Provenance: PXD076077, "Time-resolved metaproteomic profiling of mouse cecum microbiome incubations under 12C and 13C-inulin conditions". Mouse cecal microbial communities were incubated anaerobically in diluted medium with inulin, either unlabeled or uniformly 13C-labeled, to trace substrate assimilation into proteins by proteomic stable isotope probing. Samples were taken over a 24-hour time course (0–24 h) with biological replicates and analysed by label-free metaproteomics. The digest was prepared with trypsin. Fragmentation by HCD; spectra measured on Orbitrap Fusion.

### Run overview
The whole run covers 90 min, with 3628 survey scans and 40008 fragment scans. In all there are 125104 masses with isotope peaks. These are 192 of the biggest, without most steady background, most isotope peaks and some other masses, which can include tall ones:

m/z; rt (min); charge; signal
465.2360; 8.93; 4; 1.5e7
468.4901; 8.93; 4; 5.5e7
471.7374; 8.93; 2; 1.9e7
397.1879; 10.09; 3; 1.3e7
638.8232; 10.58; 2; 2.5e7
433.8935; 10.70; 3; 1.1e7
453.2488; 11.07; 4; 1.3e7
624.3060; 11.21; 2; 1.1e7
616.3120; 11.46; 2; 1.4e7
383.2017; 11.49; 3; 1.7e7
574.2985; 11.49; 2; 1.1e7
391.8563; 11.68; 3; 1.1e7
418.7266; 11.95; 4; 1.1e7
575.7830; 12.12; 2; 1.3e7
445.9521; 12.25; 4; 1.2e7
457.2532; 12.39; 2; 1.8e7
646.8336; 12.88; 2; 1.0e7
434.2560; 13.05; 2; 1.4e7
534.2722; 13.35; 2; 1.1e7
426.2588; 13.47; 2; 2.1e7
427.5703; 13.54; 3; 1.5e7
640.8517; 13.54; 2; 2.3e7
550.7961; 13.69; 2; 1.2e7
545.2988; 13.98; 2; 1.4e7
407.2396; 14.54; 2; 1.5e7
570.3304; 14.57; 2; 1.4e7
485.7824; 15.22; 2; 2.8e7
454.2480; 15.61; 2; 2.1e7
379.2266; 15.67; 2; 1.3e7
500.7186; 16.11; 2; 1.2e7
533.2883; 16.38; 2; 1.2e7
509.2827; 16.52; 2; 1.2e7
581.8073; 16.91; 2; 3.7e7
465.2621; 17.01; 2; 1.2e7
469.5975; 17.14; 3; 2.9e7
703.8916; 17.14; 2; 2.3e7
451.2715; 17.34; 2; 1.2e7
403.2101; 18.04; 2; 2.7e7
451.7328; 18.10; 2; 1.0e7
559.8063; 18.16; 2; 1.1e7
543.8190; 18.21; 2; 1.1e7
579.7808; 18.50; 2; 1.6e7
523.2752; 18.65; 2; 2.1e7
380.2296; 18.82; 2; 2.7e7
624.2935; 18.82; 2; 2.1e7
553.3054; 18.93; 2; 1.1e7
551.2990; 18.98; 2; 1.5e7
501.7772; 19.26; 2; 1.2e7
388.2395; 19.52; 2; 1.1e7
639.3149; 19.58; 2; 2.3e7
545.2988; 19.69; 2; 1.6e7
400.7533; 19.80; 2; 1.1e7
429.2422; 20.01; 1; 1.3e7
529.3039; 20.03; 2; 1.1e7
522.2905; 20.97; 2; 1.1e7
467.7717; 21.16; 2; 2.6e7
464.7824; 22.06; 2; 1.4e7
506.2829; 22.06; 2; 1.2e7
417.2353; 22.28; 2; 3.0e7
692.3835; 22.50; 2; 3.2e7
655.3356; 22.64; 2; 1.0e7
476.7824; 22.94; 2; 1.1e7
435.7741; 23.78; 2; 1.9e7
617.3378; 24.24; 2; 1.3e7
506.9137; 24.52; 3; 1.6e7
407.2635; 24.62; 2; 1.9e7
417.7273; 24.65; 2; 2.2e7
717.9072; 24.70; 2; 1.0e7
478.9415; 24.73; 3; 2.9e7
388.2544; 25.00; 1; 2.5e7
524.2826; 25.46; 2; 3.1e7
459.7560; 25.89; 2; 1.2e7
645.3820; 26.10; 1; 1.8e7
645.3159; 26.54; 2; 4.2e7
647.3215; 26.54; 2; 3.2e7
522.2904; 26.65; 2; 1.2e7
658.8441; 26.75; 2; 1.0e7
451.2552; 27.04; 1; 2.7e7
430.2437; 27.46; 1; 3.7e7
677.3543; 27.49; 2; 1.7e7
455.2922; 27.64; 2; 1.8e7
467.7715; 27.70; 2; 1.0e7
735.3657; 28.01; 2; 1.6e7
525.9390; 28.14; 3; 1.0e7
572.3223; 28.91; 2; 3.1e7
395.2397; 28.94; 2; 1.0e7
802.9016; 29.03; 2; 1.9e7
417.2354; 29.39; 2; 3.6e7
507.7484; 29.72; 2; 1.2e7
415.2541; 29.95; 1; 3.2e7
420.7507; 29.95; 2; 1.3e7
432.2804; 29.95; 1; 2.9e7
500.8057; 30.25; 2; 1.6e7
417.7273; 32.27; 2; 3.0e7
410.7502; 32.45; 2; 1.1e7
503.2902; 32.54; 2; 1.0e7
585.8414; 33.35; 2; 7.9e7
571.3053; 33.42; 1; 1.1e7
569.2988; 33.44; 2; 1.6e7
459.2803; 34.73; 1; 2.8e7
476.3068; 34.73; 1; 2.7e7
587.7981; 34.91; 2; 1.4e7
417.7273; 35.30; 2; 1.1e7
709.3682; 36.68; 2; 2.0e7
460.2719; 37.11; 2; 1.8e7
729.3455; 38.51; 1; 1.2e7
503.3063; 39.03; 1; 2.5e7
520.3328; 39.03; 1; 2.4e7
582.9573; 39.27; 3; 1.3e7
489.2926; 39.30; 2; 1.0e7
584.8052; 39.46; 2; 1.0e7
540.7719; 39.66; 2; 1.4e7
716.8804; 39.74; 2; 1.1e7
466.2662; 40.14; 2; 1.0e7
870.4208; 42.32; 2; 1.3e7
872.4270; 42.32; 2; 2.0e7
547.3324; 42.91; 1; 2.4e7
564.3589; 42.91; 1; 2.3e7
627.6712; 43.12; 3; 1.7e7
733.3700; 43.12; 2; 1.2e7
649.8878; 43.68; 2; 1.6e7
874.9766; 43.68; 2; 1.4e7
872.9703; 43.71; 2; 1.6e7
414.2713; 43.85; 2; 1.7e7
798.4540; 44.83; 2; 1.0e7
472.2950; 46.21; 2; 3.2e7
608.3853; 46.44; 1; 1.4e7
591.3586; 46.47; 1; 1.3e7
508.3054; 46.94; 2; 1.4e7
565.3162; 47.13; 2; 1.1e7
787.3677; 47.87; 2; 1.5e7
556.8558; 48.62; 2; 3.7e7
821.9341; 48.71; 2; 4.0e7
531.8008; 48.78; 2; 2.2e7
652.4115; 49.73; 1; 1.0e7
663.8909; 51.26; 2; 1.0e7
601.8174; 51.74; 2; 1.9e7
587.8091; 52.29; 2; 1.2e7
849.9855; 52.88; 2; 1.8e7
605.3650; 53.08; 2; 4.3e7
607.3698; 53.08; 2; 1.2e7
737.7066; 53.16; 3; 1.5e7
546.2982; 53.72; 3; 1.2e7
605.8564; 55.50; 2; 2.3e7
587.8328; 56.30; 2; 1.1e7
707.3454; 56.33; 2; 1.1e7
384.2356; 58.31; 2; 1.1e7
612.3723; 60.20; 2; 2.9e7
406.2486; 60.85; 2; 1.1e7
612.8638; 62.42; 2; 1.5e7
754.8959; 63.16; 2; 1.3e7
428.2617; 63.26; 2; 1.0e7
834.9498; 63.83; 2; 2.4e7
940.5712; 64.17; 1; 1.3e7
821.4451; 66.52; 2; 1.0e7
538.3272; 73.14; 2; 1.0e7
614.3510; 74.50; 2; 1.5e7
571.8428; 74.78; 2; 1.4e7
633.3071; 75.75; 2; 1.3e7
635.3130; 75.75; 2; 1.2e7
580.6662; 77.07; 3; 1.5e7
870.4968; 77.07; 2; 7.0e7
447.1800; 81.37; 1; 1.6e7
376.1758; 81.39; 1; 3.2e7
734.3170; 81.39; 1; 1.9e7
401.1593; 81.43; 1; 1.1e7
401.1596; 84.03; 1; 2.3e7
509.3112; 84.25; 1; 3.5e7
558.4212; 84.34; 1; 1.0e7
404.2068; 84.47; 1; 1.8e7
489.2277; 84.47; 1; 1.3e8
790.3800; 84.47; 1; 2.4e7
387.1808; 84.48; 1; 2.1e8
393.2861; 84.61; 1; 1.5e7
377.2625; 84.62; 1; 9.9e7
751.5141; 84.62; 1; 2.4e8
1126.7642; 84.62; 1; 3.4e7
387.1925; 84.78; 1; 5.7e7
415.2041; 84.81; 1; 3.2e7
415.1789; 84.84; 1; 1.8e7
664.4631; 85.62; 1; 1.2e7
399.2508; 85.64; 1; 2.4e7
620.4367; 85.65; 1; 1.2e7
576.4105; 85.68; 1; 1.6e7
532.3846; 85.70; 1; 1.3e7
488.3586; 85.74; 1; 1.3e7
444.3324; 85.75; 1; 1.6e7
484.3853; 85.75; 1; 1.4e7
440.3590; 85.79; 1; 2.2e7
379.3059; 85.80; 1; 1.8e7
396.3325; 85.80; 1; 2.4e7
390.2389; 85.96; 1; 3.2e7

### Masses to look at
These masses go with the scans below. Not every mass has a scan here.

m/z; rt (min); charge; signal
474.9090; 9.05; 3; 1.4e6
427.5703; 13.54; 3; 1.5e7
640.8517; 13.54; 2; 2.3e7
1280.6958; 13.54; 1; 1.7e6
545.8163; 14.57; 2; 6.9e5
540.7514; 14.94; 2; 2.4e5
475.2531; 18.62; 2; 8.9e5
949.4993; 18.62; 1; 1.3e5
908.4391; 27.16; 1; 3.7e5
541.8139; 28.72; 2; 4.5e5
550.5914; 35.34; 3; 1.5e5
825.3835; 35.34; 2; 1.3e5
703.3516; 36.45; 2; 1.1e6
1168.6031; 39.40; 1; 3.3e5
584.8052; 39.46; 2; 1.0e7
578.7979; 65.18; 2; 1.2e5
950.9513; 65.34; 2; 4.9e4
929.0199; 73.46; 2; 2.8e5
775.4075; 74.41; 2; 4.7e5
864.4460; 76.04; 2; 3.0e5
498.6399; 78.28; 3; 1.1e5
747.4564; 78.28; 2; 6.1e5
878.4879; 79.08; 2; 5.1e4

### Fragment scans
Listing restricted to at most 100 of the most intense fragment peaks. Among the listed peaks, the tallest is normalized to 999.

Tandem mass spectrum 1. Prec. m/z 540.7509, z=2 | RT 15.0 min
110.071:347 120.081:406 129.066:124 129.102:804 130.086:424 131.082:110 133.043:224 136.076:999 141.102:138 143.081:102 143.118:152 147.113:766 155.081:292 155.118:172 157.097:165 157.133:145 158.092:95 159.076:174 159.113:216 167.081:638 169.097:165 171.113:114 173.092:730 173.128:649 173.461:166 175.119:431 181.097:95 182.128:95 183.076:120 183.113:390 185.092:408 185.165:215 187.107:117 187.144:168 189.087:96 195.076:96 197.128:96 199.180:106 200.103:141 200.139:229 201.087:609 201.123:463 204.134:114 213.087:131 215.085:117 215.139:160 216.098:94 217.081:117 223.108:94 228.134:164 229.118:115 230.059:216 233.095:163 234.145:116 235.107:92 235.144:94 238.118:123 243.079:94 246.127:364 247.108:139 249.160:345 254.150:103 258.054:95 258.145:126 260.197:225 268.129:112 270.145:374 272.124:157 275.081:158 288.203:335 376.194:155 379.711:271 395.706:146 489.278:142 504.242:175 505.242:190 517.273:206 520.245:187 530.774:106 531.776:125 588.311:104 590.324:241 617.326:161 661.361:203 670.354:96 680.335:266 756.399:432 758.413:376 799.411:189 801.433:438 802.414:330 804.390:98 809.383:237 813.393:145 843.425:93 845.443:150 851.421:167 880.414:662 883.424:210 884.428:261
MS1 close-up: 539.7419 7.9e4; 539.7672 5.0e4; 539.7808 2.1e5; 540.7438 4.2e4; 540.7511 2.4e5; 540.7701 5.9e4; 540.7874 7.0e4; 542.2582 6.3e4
Call: AEAEYNDLR
Match confidence: probable, 95%
Could also be: none found
Assignments: 175.119: y1, 288.203: y2, 517.273: y4, 680.335: y5, 809.383: y6, 880.414: y7, 201.087: b2, 272.124: b3, 158.092: y1-NH3, 183.076: b2-H2O, 173.092: a2, 136.076: Imm-Y

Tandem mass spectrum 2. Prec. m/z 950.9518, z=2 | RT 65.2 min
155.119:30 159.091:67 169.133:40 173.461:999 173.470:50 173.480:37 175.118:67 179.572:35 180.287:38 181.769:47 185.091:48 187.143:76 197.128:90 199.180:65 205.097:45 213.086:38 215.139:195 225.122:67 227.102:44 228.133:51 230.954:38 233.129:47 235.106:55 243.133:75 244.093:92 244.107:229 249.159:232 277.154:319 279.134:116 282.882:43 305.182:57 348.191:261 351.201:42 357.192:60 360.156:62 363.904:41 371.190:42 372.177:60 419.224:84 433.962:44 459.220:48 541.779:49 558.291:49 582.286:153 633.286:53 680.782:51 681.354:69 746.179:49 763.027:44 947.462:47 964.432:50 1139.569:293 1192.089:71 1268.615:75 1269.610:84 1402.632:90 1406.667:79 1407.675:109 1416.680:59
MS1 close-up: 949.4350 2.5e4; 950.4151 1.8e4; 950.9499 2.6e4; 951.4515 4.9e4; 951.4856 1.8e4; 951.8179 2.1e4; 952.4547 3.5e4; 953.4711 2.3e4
Call: ELENFEPDFVVYNASK
Match confidence: secure, 99%
Could also be: none found
Assignments: 305.182: y3, 419.224: y4, 582.286: y5, 681.354: y6, 1139.569: y10, 1268.615: y11, 243.133: b2, 372.177: b3, 633.286: b5, 225.122: b2-H2O, 215.139: a2, 360.156: int. PDF, 459.220: int. PDFV, 558.291: int. PDFVV, 1269.610: y11 isotope

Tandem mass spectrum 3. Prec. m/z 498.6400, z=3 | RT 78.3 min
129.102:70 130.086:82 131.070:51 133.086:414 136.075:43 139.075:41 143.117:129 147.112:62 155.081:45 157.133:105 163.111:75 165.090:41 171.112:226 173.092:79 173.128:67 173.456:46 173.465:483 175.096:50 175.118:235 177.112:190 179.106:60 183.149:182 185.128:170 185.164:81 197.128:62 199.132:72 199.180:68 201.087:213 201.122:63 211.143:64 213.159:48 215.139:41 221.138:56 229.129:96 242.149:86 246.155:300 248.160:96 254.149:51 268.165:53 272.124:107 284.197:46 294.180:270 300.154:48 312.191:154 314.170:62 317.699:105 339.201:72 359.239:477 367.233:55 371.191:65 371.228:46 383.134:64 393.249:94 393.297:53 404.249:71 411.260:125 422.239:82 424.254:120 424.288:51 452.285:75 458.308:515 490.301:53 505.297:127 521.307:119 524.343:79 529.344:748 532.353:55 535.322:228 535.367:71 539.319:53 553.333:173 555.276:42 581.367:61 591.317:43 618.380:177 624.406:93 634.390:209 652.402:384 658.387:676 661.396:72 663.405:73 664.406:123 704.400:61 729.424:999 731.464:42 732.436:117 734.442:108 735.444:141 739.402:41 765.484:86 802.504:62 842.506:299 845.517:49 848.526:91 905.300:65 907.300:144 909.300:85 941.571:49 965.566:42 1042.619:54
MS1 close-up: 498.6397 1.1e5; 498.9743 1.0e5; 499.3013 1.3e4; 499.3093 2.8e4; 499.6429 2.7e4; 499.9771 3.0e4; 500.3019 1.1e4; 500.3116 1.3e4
Call: LGAPITVIAEAVLAR
Match confidence: secure, 99%
Could also be: none found
Assignments: 175.118: y1, 246.155: y2, 359.239: y3, 458.308: y4, 529.344: y5, 658.387: y6, 729.424: y7, 842.506: y8, 941.571: y9, 1042.619: y10, 171.112: b2, 242.149: b3, 339.201: b4, 452.285: b5, 553.333: b6, 652.402: b7, 765.484: b8, 965.566: b10, 229.129: y2-NH3, 535.322: b6-H2O, 634.390: b7-H2O, 143.117: a2, 424.288: a5, 624.406: a7, 157.133: int. IA-CO, 173.092: int. AE-CO, 173.128: int. TV-CO, 183.149: int. PI-CO, 185.128: int. IA, 185.164: int. VI-CO, 197.128: int. IT-H2O, 201.087: int. AE, 201.122: int. TV, 211.143: int. PI, 213.159: int. VI, 215.139: int. IT, 272.124: int. AEA, 284.197: int. VIA, 294.180: int. PIT-H2O, 300.154: int. EAV, 312.191: int. PIT, 314.170: int. IAE, 371.191: int. AEAV, 411.260: int. PITV, 524.343: int. PITVI

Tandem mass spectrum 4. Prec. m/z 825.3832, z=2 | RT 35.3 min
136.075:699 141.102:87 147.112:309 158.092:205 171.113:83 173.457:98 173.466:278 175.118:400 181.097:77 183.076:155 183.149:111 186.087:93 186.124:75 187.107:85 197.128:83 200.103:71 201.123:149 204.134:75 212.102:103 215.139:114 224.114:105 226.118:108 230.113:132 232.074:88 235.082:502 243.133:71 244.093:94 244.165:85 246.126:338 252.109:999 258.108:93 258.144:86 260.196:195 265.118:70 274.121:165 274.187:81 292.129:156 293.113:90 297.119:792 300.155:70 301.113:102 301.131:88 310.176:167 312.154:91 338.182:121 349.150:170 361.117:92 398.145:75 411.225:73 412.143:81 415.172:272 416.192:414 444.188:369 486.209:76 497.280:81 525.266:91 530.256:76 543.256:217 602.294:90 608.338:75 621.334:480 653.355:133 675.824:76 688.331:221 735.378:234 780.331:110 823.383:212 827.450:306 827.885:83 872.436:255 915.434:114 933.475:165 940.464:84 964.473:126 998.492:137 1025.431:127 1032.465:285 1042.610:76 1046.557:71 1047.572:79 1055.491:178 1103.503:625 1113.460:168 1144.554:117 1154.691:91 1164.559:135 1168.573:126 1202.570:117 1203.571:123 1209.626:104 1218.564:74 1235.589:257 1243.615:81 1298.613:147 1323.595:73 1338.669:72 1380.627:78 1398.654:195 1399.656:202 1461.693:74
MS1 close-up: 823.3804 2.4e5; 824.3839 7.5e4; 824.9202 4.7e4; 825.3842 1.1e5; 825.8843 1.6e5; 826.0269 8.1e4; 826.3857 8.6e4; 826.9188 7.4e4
Call: NHYAAEYIYNTYK
Match confidence: secure, 99%
Could also be: none found
Assignments: 147.112: y1, 310.176: y2, 411.225: y3, 525.266: y4, 688.331: y5, 964.473: y7, 1164.559: y9, 1235.589: y10, 1398.654: y11, 252.109: b2, 415.172: b3, 486.209: b4, 1218.564: y10-NH3, 235.082: b2-NH3, 398.145: b3-NH3, 224.114: a2, 136.075: Imm-Y, 1399.656: y11 isotope

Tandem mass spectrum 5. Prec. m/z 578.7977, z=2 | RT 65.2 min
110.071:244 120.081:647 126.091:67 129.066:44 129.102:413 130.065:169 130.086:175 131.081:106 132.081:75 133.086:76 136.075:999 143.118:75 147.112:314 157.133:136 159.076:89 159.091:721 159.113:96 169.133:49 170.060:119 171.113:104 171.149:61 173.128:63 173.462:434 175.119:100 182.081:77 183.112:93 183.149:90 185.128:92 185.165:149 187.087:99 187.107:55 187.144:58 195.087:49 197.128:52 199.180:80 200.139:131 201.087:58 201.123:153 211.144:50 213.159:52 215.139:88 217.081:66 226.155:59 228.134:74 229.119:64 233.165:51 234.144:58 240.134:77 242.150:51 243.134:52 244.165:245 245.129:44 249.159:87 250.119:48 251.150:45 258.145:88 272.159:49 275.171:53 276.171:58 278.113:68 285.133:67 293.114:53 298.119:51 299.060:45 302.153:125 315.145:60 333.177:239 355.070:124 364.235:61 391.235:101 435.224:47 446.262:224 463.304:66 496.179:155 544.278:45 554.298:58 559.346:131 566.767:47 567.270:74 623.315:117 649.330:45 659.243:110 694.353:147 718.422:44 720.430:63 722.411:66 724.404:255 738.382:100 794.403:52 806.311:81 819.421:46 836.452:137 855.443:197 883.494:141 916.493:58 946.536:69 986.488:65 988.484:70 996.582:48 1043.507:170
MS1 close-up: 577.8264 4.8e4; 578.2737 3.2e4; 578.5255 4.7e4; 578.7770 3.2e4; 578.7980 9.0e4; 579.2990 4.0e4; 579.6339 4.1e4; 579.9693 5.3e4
Call: LGMMGIYFPK
Match confidence: secure, 99%
Could also be: none found
Assignments: 147.112: y1, 244.165: y2, 391.235: y3, 554.298: y4, 724.404: y6, 855.443: y7, 986.488: y8, 1043.507: y9, 171.113: b2, 302.153: b3, 129.102: y1-H2O, 130.086: y1-NH3, 226.155: y2-H2O, 143.118: a2, 120.081: Imm-F, 136.075: Imm-Y

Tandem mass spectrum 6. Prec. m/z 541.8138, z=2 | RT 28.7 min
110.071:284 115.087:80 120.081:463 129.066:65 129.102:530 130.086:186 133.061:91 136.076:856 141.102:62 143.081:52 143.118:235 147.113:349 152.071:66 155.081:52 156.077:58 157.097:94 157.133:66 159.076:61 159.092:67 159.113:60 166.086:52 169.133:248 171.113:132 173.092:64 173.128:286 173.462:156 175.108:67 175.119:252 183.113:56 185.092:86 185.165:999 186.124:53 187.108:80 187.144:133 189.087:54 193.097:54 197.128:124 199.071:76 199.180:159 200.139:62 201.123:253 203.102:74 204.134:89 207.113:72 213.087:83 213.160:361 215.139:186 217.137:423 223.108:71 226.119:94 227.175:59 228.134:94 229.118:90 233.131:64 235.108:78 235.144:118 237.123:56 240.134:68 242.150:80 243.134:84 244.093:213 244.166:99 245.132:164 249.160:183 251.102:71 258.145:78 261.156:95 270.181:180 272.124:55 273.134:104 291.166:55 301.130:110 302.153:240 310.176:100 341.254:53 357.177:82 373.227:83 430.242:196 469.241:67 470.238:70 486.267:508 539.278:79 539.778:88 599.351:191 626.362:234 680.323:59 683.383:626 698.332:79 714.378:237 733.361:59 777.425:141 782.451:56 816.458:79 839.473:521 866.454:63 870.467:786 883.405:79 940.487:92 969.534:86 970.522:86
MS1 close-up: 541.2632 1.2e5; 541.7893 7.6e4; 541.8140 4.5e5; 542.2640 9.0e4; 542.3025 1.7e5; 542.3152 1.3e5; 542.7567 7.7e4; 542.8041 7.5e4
Call: IVGVDLPQNK
Match confidence: secure, 98%
Could also be: none found
Assignments: 147.113: y1, 261.156: y2, 486.267: y4, 599.351: y5, 714.378: y6, 870.467: y8, 969.534: y9, 213.160: b2, 270.181: b3, 129.102: y1-H2O, 130.086: y1-NH3, 469.241: y4-NH3, 185.165: a2, 272.124: int. GVD

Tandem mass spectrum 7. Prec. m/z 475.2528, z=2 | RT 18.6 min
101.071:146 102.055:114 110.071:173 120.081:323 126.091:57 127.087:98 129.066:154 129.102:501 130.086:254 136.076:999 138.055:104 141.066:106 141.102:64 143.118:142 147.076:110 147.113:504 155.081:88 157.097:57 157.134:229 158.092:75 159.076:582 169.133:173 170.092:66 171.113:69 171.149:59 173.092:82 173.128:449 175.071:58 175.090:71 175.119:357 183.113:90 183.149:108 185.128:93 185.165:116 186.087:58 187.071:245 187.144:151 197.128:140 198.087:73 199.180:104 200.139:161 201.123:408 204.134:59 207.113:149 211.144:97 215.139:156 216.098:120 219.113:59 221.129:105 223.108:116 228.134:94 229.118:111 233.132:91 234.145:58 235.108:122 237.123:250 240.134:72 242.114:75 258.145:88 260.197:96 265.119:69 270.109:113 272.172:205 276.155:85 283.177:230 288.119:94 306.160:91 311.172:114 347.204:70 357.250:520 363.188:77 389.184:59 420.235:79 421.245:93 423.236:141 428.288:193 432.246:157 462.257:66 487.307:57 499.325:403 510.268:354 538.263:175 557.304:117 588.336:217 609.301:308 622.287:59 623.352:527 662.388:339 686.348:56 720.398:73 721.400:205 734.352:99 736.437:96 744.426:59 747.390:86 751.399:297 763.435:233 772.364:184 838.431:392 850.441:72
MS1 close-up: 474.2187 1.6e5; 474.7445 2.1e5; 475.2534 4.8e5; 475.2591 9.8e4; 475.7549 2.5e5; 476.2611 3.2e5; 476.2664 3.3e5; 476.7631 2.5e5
Call: DATYAAPLK
Match confidence: secure, 99%
Could also be: none found
Assignments: 147.113: y1, 260.197: y2, 357.250: y3, 428.288: y4, 499.325: y5, 662.388: y6, 763.435: y7, 187.071: b2, 288.119: b3, 129.102: y1-H2O, 130.086: y1-NH3, 270.109: b3-H2O, 159.076: a2, 240.134: int. AAP, 136.076: Imm-Y

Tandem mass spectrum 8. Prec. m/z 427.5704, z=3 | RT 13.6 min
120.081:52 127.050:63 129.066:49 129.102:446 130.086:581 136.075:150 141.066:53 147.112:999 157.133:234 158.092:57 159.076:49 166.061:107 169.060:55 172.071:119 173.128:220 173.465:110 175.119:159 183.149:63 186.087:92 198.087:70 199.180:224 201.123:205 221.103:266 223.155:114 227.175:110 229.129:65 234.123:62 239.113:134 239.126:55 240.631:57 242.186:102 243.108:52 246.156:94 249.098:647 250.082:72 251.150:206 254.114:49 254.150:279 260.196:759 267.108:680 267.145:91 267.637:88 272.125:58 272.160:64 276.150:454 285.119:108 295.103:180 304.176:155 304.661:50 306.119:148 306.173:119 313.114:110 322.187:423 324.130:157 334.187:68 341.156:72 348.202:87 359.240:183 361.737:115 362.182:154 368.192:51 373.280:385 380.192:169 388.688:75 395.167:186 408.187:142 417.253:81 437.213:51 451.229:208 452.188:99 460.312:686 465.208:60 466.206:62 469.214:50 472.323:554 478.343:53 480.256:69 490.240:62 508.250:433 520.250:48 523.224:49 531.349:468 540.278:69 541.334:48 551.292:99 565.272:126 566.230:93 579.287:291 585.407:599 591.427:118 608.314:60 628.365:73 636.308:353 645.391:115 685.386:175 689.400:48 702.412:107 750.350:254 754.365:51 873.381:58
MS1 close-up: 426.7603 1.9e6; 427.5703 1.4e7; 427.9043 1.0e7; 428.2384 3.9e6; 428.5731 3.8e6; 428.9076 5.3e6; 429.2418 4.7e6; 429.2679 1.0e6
Call: AIHEGAGNASLIK
Match confidence: secure, 99%
Could also be: none found
Assignments: 147.112: y1, 260.196: y2, 373.280: y3, 460.312: y4, 531.349: y5, 645.391: y6, 702.412: y7, 480.256: y10(2+), 322.187: b3, 451.229: b4, 508.250: b5, 579.287: b6, 636.308: b7, 750.350: b8, 129.102: y1-H2O, 130.086: y1-NH3, 242.186: y2-H2O, 628.365: y6-NH3, 685.386: y7-NH3, 540.278: y11-NH3(2+), 304.176: b3-H2O, 490.240: b5-H2O, 157.133: a2, 551.292: a6, 608.314: a7, 186.087: int. GAG, 243.108: int. AGN, 254.150: int. ASL-H2O, 272.160: int. ASL, 306.119: int. HEG-H2O, 324.130: int. HEG, 362.182: int. IHE-H2O, 380.192: int. IHE, 395.167: int. HEGA, 437.213: int. IHEG

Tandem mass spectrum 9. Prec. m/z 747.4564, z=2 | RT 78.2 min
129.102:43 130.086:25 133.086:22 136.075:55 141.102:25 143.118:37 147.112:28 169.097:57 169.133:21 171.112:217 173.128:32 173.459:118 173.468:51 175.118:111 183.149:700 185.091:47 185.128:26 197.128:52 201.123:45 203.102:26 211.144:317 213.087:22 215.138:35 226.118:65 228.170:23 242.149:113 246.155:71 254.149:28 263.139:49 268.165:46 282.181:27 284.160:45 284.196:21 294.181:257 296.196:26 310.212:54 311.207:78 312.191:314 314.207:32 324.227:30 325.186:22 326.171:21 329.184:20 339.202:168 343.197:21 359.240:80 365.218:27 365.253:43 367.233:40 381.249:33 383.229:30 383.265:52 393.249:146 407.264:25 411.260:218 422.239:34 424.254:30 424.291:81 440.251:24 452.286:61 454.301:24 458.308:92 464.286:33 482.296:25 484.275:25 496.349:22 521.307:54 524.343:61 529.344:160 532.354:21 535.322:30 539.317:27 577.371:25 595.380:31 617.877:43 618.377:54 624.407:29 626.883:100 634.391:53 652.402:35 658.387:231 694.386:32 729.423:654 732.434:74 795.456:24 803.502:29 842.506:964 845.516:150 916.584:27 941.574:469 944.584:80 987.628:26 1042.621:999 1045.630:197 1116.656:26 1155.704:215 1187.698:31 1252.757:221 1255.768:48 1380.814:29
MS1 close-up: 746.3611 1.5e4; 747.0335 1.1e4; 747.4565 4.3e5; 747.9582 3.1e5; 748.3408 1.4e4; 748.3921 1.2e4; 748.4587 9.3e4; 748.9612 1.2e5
The same neutral mass as scan 3, at another charge and at about the same time. Shared peaks include that scan's y3, y4, y5, y6, y7, y8, y9 and y10.
Call: LGAPITVIAEAVLAR
Match confidence: secure, 99%
Could also be: none found
Assignments: 175.118: y1, 246.155: y2, 359.240: y3, 458.308: y4, 529.344: y5, 658.387: y6, 729.423: y7, 365.218: y7(2+), 842.506: y8, 941.574: y9, 1042.621: y10, 1155.704: y11, 1252.757: y12, 626.883: y12(2+), 1380.814: y14, 171.112: b2, 242.149: b3, 339.202: b4, 452.286: b5, 652.402: b7, 617.877: y12-H2O(2+), 535.322: b6-H2O, 634.391: b7-H2O, 143.118: a2, 311.207: a4, 424.291: a5, 624.407: a7, 141.102: int. AP-CO, 169.097: int. AP, 173.128: int. TV-CO, 183.149: int. PI-CO, 185.128: int. IA, 197.128: int. IT-H2O, 201.123: int. TV, 211.144: int. PI, 215.138: int. IT, 226.118: int. GAP, 282.181: int. API, 284.196: int. VIA, 294.181: int. PIT-H2O, 296.196: int. ITV-H2O, 312.191: int. PIT, 314.207: int. ITV, 383.229: int. APIT, 411.260: int. PITV, 524.343: int. PITVI, 595.380: int. PITVIA, 618.377: y12-H2O(2+) isotope

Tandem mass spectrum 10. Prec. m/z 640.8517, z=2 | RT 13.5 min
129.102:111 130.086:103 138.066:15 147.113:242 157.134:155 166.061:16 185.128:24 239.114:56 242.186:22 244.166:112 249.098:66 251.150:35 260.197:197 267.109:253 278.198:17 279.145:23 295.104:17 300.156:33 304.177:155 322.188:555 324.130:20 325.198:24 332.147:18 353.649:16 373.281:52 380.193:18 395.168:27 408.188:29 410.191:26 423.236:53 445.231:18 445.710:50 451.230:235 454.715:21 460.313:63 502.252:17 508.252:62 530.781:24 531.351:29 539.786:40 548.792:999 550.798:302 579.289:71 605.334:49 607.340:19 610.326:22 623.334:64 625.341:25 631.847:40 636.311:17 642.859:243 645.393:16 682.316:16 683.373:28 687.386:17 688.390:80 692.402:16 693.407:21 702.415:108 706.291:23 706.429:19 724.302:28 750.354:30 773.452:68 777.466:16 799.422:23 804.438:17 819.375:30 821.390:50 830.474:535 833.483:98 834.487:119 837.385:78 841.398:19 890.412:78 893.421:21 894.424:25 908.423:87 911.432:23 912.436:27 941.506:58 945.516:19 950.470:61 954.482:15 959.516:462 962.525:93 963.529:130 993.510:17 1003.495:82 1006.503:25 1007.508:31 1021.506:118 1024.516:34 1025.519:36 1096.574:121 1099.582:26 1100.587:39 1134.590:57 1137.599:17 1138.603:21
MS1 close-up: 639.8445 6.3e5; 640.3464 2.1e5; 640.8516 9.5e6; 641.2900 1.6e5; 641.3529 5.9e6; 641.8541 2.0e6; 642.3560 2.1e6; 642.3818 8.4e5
The same neutral mass as scan 8, at another charge and at about the same time. The peaks in common include that scan's b8, y1, y2, y3, y4, y5, y6 and y7.
Call: AIHEGAGNASLIK
Match confidence: secure, 99%
Could also be: none found
Assignments: 147.113: y1, 260.197: y2, 373.281: y3, 460.313: y4, 531.351: y5, 645.393: y6, 702.415: y7, 773.452: y8, 830.474: y9, 959.516: y10, 1096.574: y11, 548.792: y11(2+), 605.334: y12(2+), 185.128: b2, 322.188: b3, 451.230: b4, 508.252: b5, 579.289: b6, 636.311: b7, 750.354: b8, 821.390: b9, 908.423: b10, 454.715: b10(2+), 1021.506: b11, 1134.590: b12, 129.102: y1-H2O, 130.086: y1-NH3, 242.186: y2-H2O, 941.506: y10-H2O, 539.786: y11-H2O(2+), 304.177: b3-H2O, 890.412: b10-H2O, 445.710: b10-H2O(2+), 1003.495: b11-H2O, 502.252: b11-H2O(2+), 157.134: a2, 423.236: a4, 993.510: a11, 631.847: precursor-H2O(2+), 239.114: int. HE-CO, 249.098: int. HE-H2O, 251.150: int. IH, 267.109: int. HE, 324.130: int. HEG, 380.193: int. IHE, 395.168: int. HEGA

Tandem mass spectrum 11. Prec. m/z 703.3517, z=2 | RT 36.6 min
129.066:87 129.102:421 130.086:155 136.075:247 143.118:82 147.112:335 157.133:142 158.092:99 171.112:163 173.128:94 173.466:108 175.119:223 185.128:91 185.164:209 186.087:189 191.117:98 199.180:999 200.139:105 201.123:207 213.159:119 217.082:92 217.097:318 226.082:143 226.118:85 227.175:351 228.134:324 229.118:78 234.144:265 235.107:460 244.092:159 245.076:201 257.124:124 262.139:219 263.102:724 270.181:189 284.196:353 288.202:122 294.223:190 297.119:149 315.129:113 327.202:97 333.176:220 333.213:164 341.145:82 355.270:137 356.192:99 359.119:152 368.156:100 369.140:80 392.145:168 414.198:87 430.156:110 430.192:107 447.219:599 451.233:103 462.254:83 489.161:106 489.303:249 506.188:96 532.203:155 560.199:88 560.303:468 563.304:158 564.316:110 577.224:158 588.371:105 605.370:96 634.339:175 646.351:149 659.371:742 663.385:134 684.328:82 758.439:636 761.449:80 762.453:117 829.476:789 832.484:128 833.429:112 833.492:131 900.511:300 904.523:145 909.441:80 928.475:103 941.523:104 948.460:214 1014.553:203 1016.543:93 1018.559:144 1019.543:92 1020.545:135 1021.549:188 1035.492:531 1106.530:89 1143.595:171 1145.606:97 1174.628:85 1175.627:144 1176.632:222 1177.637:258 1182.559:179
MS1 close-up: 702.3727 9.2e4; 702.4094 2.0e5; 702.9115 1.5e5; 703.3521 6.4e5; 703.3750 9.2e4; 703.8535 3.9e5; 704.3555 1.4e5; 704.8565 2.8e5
Call: FDENAAVVINADK
Match confidence: secure, 99%
Could also be: none found
Assignments: 147.112: y1, 262.139: y2, 333.176: y3, 447.219: y4, 560.303: y5, 659.371: y6, 758.439: y7, 829.476: y8, 900.511: y9, 1014.553: y10, 1143.595: y11, 263.102: b2, 392.145: b3, 506.188: b4, 577.224: b5, 129.102: y1-H2O, 130.086: y1-NH3, 430.192: y4-NH3, 489.161: b4-NH3, 560.199: b5-NH3, 235.107: a2, 257.124: int. NAA, 270.181: int. AVV, 297.119: int. ENA-H2O, 315.129: int. ENA, 327.202: int. VIN, 356.192: int. NAAV, 359.119: int. DEN, 414.198: int. INAD, 430.156: int. DENA

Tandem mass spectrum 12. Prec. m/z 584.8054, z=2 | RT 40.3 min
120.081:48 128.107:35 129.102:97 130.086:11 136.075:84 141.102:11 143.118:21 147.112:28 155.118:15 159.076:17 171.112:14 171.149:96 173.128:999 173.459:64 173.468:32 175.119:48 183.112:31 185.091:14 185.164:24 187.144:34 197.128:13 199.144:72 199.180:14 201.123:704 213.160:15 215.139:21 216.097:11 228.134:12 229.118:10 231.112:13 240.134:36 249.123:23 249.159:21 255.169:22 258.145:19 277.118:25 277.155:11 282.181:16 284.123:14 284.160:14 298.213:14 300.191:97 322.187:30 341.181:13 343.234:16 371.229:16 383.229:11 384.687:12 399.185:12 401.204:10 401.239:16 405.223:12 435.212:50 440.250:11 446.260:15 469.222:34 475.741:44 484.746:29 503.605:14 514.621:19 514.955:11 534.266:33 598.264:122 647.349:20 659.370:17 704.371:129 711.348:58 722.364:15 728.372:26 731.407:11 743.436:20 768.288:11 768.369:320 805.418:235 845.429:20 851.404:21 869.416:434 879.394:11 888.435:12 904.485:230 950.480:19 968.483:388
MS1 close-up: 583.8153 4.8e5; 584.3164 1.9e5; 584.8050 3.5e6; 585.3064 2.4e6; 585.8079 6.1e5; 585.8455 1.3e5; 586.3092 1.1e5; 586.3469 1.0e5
Call: TVVTGIEM(+15.99)FR
Match confidence: secure, 99%
Could also be: none found
Assignments: 175.119: y1, 322.187: y2, 469.222: y3, 598.264: y4, 711.348: y5, 768.369: y6, 384.687: y6(2+), 869.416: y7, 435.212: y7(2+), 968.483: y8, 484.746: y8(2+), 201.123: b2, 300.191: b3, 401.239: b4, 405.223: y3-CH4SO, 534.266: y4-CH4SO, 647.349: y5-CH4SO, 704.371: y6-CH4SO, 805.418: y7-CH4SO, 851.404: y7-H2O, 904.485: y8-CH4SO, 950.480: y8-H2O, 475.741: y8-H2O(2+), 183.112: b2-H2O, 282.181: b3-H2O, 383.229: b4-H2O, 440.250: b5-H2O, 173.128: a2, 143.118: int. GI-CO, 159.076: int. TG, 171.112: int. GI, 171.149: int. VV-CO, 199.144: int. VV, 240.134: int. VTG-H2O, 258.145: int. VTG, 371.229: int. VTGI, 401.204: int. TGIE, 120.081: Imm-F

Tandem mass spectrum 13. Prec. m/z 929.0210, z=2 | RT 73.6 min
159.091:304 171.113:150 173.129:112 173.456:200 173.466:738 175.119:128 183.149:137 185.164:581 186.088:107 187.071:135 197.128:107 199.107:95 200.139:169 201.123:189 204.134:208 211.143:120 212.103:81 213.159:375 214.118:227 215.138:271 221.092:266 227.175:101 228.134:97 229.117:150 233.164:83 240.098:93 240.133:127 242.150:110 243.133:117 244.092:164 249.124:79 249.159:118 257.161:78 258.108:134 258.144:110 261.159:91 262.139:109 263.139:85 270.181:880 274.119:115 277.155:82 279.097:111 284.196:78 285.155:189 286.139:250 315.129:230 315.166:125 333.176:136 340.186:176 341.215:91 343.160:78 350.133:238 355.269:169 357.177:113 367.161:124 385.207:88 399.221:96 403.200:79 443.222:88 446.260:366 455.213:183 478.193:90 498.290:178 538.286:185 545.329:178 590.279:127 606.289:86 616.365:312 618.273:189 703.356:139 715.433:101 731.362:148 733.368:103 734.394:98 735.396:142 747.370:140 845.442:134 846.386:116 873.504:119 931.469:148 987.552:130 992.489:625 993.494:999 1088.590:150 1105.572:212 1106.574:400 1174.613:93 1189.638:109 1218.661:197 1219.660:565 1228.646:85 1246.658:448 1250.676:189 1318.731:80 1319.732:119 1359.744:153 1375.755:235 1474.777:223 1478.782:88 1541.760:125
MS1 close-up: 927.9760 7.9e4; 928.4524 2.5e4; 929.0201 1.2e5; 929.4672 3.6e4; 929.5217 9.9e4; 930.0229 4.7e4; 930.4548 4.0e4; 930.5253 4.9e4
Call: VIGIDLGTTNSAVAVLEGK
Match confidence: secure, 99%
Could also be: none found
Assignments: 204.134: y2, 333.176: y3, 446.260: y4, 545.329: y5, 616.365: y6, 715.433: y7, 873.504: y9, 987.552: y10, 1088.590: y11, 1189.638: y12, 1246.658: y13, 1359.744: y14, 1474.777: y15, 213.159: b2, 270.181: b3, 498.290: b5, 315.166: y3-H2O, 1228.646: y13-H2O, 185.164: a2, 240.133: int. SAV-H2O, 242.150: int. AVA, 258.144: int. SAV, 284.196: int. IGI, 286.139: int. GID, 341.215: int. AVAV, 399.221: int. IGID

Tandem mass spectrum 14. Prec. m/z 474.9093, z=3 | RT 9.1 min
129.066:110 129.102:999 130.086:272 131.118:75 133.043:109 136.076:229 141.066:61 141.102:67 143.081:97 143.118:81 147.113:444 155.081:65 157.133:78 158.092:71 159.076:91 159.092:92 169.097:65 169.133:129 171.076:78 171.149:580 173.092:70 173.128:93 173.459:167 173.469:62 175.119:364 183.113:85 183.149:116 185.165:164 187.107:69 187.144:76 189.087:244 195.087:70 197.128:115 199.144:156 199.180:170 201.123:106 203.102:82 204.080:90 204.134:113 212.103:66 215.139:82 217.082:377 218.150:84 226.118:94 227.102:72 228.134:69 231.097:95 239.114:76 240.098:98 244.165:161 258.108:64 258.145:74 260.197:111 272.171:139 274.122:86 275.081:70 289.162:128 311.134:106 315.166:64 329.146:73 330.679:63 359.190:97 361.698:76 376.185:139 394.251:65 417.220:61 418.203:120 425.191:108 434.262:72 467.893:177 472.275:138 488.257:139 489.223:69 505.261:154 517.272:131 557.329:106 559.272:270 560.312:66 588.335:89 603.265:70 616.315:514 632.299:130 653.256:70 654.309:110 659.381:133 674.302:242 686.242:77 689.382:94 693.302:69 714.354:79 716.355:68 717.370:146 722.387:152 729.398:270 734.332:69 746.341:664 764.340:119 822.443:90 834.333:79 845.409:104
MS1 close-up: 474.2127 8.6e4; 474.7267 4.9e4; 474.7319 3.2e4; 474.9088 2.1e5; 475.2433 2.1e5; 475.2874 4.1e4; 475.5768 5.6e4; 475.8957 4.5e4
Call: GPHHGPAPIPEEGK
Match confidence: probable, 90%
Could also be: none found
Assignments: 147.113: y1, 204.134: y2, 559.272: y5, 155.081: b2, 654.309: b7, 376.185: b8(2+), 129.102: y1-H2O, 130.086: y1-NH3, 187.107: y2-NH3, 315.166: y3-H2O

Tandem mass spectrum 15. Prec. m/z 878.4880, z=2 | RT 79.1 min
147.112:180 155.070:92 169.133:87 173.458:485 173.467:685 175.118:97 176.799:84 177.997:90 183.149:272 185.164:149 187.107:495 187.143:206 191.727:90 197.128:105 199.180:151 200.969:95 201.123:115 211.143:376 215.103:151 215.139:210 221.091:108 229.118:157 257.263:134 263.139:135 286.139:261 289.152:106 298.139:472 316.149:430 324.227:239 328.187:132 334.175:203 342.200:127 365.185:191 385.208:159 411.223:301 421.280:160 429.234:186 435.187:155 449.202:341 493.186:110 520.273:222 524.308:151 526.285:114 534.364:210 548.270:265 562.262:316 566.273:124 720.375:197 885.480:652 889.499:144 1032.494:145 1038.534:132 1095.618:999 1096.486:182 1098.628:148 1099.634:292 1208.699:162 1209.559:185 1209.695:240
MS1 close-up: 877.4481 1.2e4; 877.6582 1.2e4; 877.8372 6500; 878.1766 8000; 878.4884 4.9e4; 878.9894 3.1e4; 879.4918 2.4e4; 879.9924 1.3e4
Call: YGIDVLPIPIIWDNK
Match confidence: secure, 99%
Could also be: none found
Assignments: 147.112: y1, 562.262: y4, 885.480: y7, 1095.618: y9, 1208.699: y10, 221.091: b2, 334.175: b3, 449.202: b4, 548.270: b5, 520.273: a5, 286.139: int. GID, 324.227: int. LPI, 328.187: int. IDV, 385.208: int. GIDV, 421.280: int. LPIP, 534.364: int. PIPII, 1209.695: y10 isotope

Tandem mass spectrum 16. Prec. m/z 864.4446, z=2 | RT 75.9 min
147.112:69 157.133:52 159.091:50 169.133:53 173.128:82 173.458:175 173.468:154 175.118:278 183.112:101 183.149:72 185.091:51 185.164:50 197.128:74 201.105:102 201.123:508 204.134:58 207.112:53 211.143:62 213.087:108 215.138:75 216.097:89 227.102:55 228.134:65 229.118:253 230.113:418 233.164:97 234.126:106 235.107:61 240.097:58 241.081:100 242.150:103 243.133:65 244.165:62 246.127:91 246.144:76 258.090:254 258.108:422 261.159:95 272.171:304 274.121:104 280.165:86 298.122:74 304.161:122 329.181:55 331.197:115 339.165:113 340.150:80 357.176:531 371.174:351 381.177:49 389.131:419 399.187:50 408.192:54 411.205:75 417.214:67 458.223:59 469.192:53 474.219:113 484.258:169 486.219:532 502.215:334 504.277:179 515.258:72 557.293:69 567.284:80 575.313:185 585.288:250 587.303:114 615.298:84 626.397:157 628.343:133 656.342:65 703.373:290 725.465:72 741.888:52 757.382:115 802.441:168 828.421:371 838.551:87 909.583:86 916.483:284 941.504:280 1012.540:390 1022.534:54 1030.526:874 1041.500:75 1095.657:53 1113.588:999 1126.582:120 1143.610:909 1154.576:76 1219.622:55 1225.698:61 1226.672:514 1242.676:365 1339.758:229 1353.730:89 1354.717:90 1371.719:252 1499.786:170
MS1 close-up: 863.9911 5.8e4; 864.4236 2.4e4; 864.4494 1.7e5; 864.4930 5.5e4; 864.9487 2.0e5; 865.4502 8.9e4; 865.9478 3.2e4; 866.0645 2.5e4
Call: MPC(+57.02)LITALGE(+14.02)LNEPR
Match confidence: favoured, 70%
Could also be: none found
Assignments: 175.118: y1, 272.171: y2, 515.258: y4, 628.343: y5, 828.421: y7, 941.504: y8, 1012.540: y9, 1113.588: y10, 557.293: y10(2+), 1226.672: y11, 1339.758: y12, 1499.786: y13, 389.131: b3, 502.215: b4, 615.298: b5, 741.888: y13-NH3(2+), 201.105: a2, 474.219: a4, 587.303: a5, 242.150: int. ALG, 339.165: int. LNE-H2O, 357.176: int. LNE, 371.174: int. PC(+57.02)L, 484.258: int. PC(+57.02)LI, 656.342: int. PC(+57.02)LITA

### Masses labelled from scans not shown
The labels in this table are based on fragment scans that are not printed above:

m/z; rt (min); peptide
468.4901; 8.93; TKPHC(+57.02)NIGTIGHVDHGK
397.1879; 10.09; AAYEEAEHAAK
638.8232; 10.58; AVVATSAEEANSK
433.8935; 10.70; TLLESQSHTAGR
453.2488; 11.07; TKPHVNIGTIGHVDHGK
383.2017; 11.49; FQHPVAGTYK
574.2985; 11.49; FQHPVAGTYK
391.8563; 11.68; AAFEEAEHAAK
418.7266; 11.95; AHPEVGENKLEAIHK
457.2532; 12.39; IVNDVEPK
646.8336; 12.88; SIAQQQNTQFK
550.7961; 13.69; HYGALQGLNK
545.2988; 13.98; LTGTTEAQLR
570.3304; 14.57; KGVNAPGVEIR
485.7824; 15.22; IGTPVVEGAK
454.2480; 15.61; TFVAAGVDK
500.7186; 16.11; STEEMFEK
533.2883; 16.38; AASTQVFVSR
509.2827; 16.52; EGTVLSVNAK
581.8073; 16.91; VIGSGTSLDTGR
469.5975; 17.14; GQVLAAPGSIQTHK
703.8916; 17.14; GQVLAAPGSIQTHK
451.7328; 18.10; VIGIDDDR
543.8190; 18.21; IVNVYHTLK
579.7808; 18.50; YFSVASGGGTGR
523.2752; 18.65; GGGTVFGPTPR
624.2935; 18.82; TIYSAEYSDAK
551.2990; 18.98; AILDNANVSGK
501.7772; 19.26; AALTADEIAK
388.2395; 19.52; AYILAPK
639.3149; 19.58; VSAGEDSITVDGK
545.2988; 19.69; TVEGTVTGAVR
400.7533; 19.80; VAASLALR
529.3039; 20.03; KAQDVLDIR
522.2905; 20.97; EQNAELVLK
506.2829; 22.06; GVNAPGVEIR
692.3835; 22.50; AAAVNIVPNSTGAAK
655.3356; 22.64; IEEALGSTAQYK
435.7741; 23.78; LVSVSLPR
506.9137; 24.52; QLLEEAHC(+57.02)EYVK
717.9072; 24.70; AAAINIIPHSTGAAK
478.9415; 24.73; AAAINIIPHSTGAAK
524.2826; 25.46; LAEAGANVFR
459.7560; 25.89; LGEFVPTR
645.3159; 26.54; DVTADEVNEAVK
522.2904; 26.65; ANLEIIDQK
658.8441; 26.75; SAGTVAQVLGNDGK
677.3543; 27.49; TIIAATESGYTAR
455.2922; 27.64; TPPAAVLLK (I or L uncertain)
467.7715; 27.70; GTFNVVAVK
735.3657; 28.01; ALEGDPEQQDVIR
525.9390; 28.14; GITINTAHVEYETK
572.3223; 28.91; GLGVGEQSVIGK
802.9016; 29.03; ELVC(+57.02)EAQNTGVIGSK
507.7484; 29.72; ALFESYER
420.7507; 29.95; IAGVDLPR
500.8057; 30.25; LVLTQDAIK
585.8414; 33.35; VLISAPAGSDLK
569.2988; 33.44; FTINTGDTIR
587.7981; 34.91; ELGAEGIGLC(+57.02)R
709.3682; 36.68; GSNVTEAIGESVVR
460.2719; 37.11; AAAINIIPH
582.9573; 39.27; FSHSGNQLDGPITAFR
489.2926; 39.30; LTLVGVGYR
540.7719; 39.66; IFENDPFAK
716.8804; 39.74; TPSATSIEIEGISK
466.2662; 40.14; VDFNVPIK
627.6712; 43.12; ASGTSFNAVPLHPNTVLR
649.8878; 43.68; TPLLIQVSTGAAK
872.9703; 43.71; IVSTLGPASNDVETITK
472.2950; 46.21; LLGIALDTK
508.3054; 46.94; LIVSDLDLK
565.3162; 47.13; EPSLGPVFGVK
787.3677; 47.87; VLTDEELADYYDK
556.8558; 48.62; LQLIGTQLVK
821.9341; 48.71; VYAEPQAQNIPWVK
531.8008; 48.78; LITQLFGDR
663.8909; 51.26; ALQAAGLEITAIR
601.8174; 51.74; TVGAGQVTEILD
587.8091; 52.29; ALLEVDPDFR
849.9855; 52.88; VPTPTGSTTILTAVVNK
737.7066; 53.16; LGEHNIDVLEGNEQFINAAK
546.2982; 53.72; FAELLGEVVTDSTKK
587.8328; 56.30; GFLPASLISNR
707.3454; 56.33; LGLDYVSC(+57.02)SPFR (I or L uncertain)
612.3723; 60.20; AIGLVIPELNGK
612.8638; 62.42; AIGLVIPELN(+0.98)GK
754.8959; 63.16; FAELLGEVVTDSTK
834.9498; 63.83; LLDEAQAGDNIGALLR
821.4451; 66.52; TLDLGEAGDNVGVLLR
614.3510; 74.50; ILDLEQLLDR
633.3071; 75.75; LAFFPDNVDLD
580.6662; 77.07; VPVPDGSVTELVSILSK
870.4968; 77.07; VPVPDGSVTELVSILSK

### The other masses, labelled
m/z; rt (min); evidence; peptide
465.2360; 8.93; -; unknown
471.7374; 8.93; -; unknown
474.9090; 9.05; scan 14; GPHHGPAPIPEEGK
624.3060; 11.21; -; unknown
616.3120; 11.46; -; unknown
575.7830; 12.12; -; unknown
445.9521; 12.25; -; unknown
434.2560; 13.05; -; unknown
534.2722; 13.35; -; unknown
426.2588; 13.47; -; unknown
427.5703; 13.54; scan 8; AIHEGAGNASLIK
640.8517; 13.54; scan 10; AIHEGAGNASLIK
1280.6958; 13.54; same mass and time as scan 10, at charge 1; AIHEGAGNASLIK
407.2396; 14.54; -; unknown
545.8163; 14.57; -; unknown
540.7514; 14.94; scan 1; AEAEYNDLR
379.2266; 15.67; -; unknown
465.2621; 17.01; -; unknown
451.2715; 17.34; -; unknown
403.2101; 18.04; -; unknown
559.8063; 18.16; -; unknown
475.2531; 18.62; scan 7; DATYAAPLK
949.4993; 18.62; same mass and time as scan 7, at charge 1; DATYAAPLK
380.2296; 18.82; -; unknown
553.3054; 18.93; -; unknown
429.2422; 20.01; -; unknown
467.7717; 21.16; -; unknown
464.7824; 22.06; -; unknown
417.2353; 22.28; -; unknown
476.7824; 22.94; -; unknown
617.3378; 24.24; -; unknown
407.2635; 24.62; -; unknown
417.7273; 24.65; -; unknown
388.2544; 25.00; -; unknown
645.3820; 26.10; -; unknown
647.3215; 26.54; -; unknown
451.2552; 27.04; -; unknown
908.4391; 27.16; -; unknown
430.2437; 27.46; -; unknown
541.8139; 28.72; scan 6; IVGVDLPQNK
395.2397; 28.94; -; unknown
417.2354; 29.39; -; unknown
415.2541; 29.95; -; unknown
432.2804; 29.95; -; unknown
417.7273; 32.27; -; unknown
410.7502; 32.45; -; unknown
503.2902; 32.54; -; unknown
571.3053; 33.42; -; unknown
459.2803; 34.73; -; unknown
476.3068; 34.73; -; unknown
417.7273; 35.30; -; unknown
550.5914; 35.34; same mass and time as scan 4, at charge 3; NHYAAEYIYNTYK
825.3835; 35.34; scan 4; NHYAAEYIYNTYK
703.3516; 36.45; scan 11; FDENAAVVINADK
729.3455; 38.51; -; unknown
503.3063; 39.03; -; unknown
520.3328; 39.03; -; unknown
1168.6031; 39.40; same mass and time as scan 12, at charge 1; TVVTGIEM(+15.99)FR
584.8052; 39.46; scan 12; TVVTGIEM(+15.99)FR
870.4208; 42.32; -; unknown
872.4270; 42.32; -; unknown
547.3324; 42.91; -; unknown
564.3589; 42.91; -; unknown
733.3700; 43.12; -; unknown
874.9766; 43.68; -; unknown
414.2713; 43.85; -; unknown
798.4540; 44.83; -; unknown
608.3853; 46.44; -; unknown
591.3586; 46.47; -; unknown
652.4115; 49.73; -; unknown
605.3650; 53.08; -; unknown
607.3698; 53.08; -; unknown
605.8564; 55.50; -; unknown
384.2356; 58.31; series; likely an ethoxylated polymer, one of a series with steps of C2H4O
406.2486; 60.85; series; likely an ethoxylated polymer, one of a series with steps of C2H4O
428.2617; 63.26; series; likely an ethoxylated polymer, one of a series with steps of C2H4O
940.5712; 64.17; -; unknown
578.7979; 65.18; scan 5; LGMMGIYFPK
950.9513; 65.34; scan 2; ELENFEPDFVVYNASK
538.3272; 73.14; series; likely an ethoxylated polymer, one of a series with steps of C2H4O
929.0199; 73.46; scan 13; VIGIDLGTTNSAVAVLEGK
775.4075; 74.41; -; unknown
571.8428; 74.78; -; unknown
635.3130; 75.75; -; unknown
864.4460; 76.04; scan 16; MPC(+57.02)LITALGE(+14.02)LNEPR (uncertain)
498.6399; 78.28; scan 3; LGAPITVIAEAVLAR
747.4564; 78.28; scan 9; LGAPITVIAEAVLAR
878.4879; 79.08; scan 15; YGIDVLPIPIIWDNK
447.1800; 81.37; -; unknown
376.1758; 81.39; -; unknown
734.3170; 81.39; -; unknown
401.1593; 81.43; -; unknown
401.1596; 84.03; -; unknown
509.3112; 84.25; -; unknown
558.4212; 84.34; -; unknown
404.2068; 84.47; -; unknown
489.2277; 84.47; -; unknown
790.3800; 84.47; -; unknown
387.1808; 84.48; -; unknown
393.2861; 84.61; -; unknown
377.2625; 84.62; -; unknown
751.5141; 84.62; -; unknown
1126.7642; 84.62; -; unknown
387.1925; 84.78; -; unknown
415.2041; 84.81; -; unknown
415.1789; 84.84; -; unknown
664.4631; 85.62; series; likely an ethoxylated polymer, one of a series with steps of C2H4O
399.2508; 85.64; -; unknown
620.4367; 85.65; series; likely an ethoxylated polymer, one of a series with steps of C2H4O
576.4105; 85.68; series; likely an ethoxylated polymer, one of a series with steps of C2H4O
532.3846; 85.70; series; likely an ethoxylated polymer, one of a series with steps of C2H4O
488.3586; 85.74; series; likely an ethoxylated polymer, one of a series with steps of C2H4O
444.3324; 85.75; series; likely an ethoxylated polymer, one of a series with steps of C2H4O
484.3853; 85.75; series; likely an ethoxylated polymer, one of a series with steps of C2H4O
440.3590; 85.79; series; likely an ethoxylated polymer, one of a series with steps of C2H4O
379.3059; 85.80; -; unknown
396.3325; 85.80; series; likely an ethoxylated polymer, one of a series with steps of C2H4O
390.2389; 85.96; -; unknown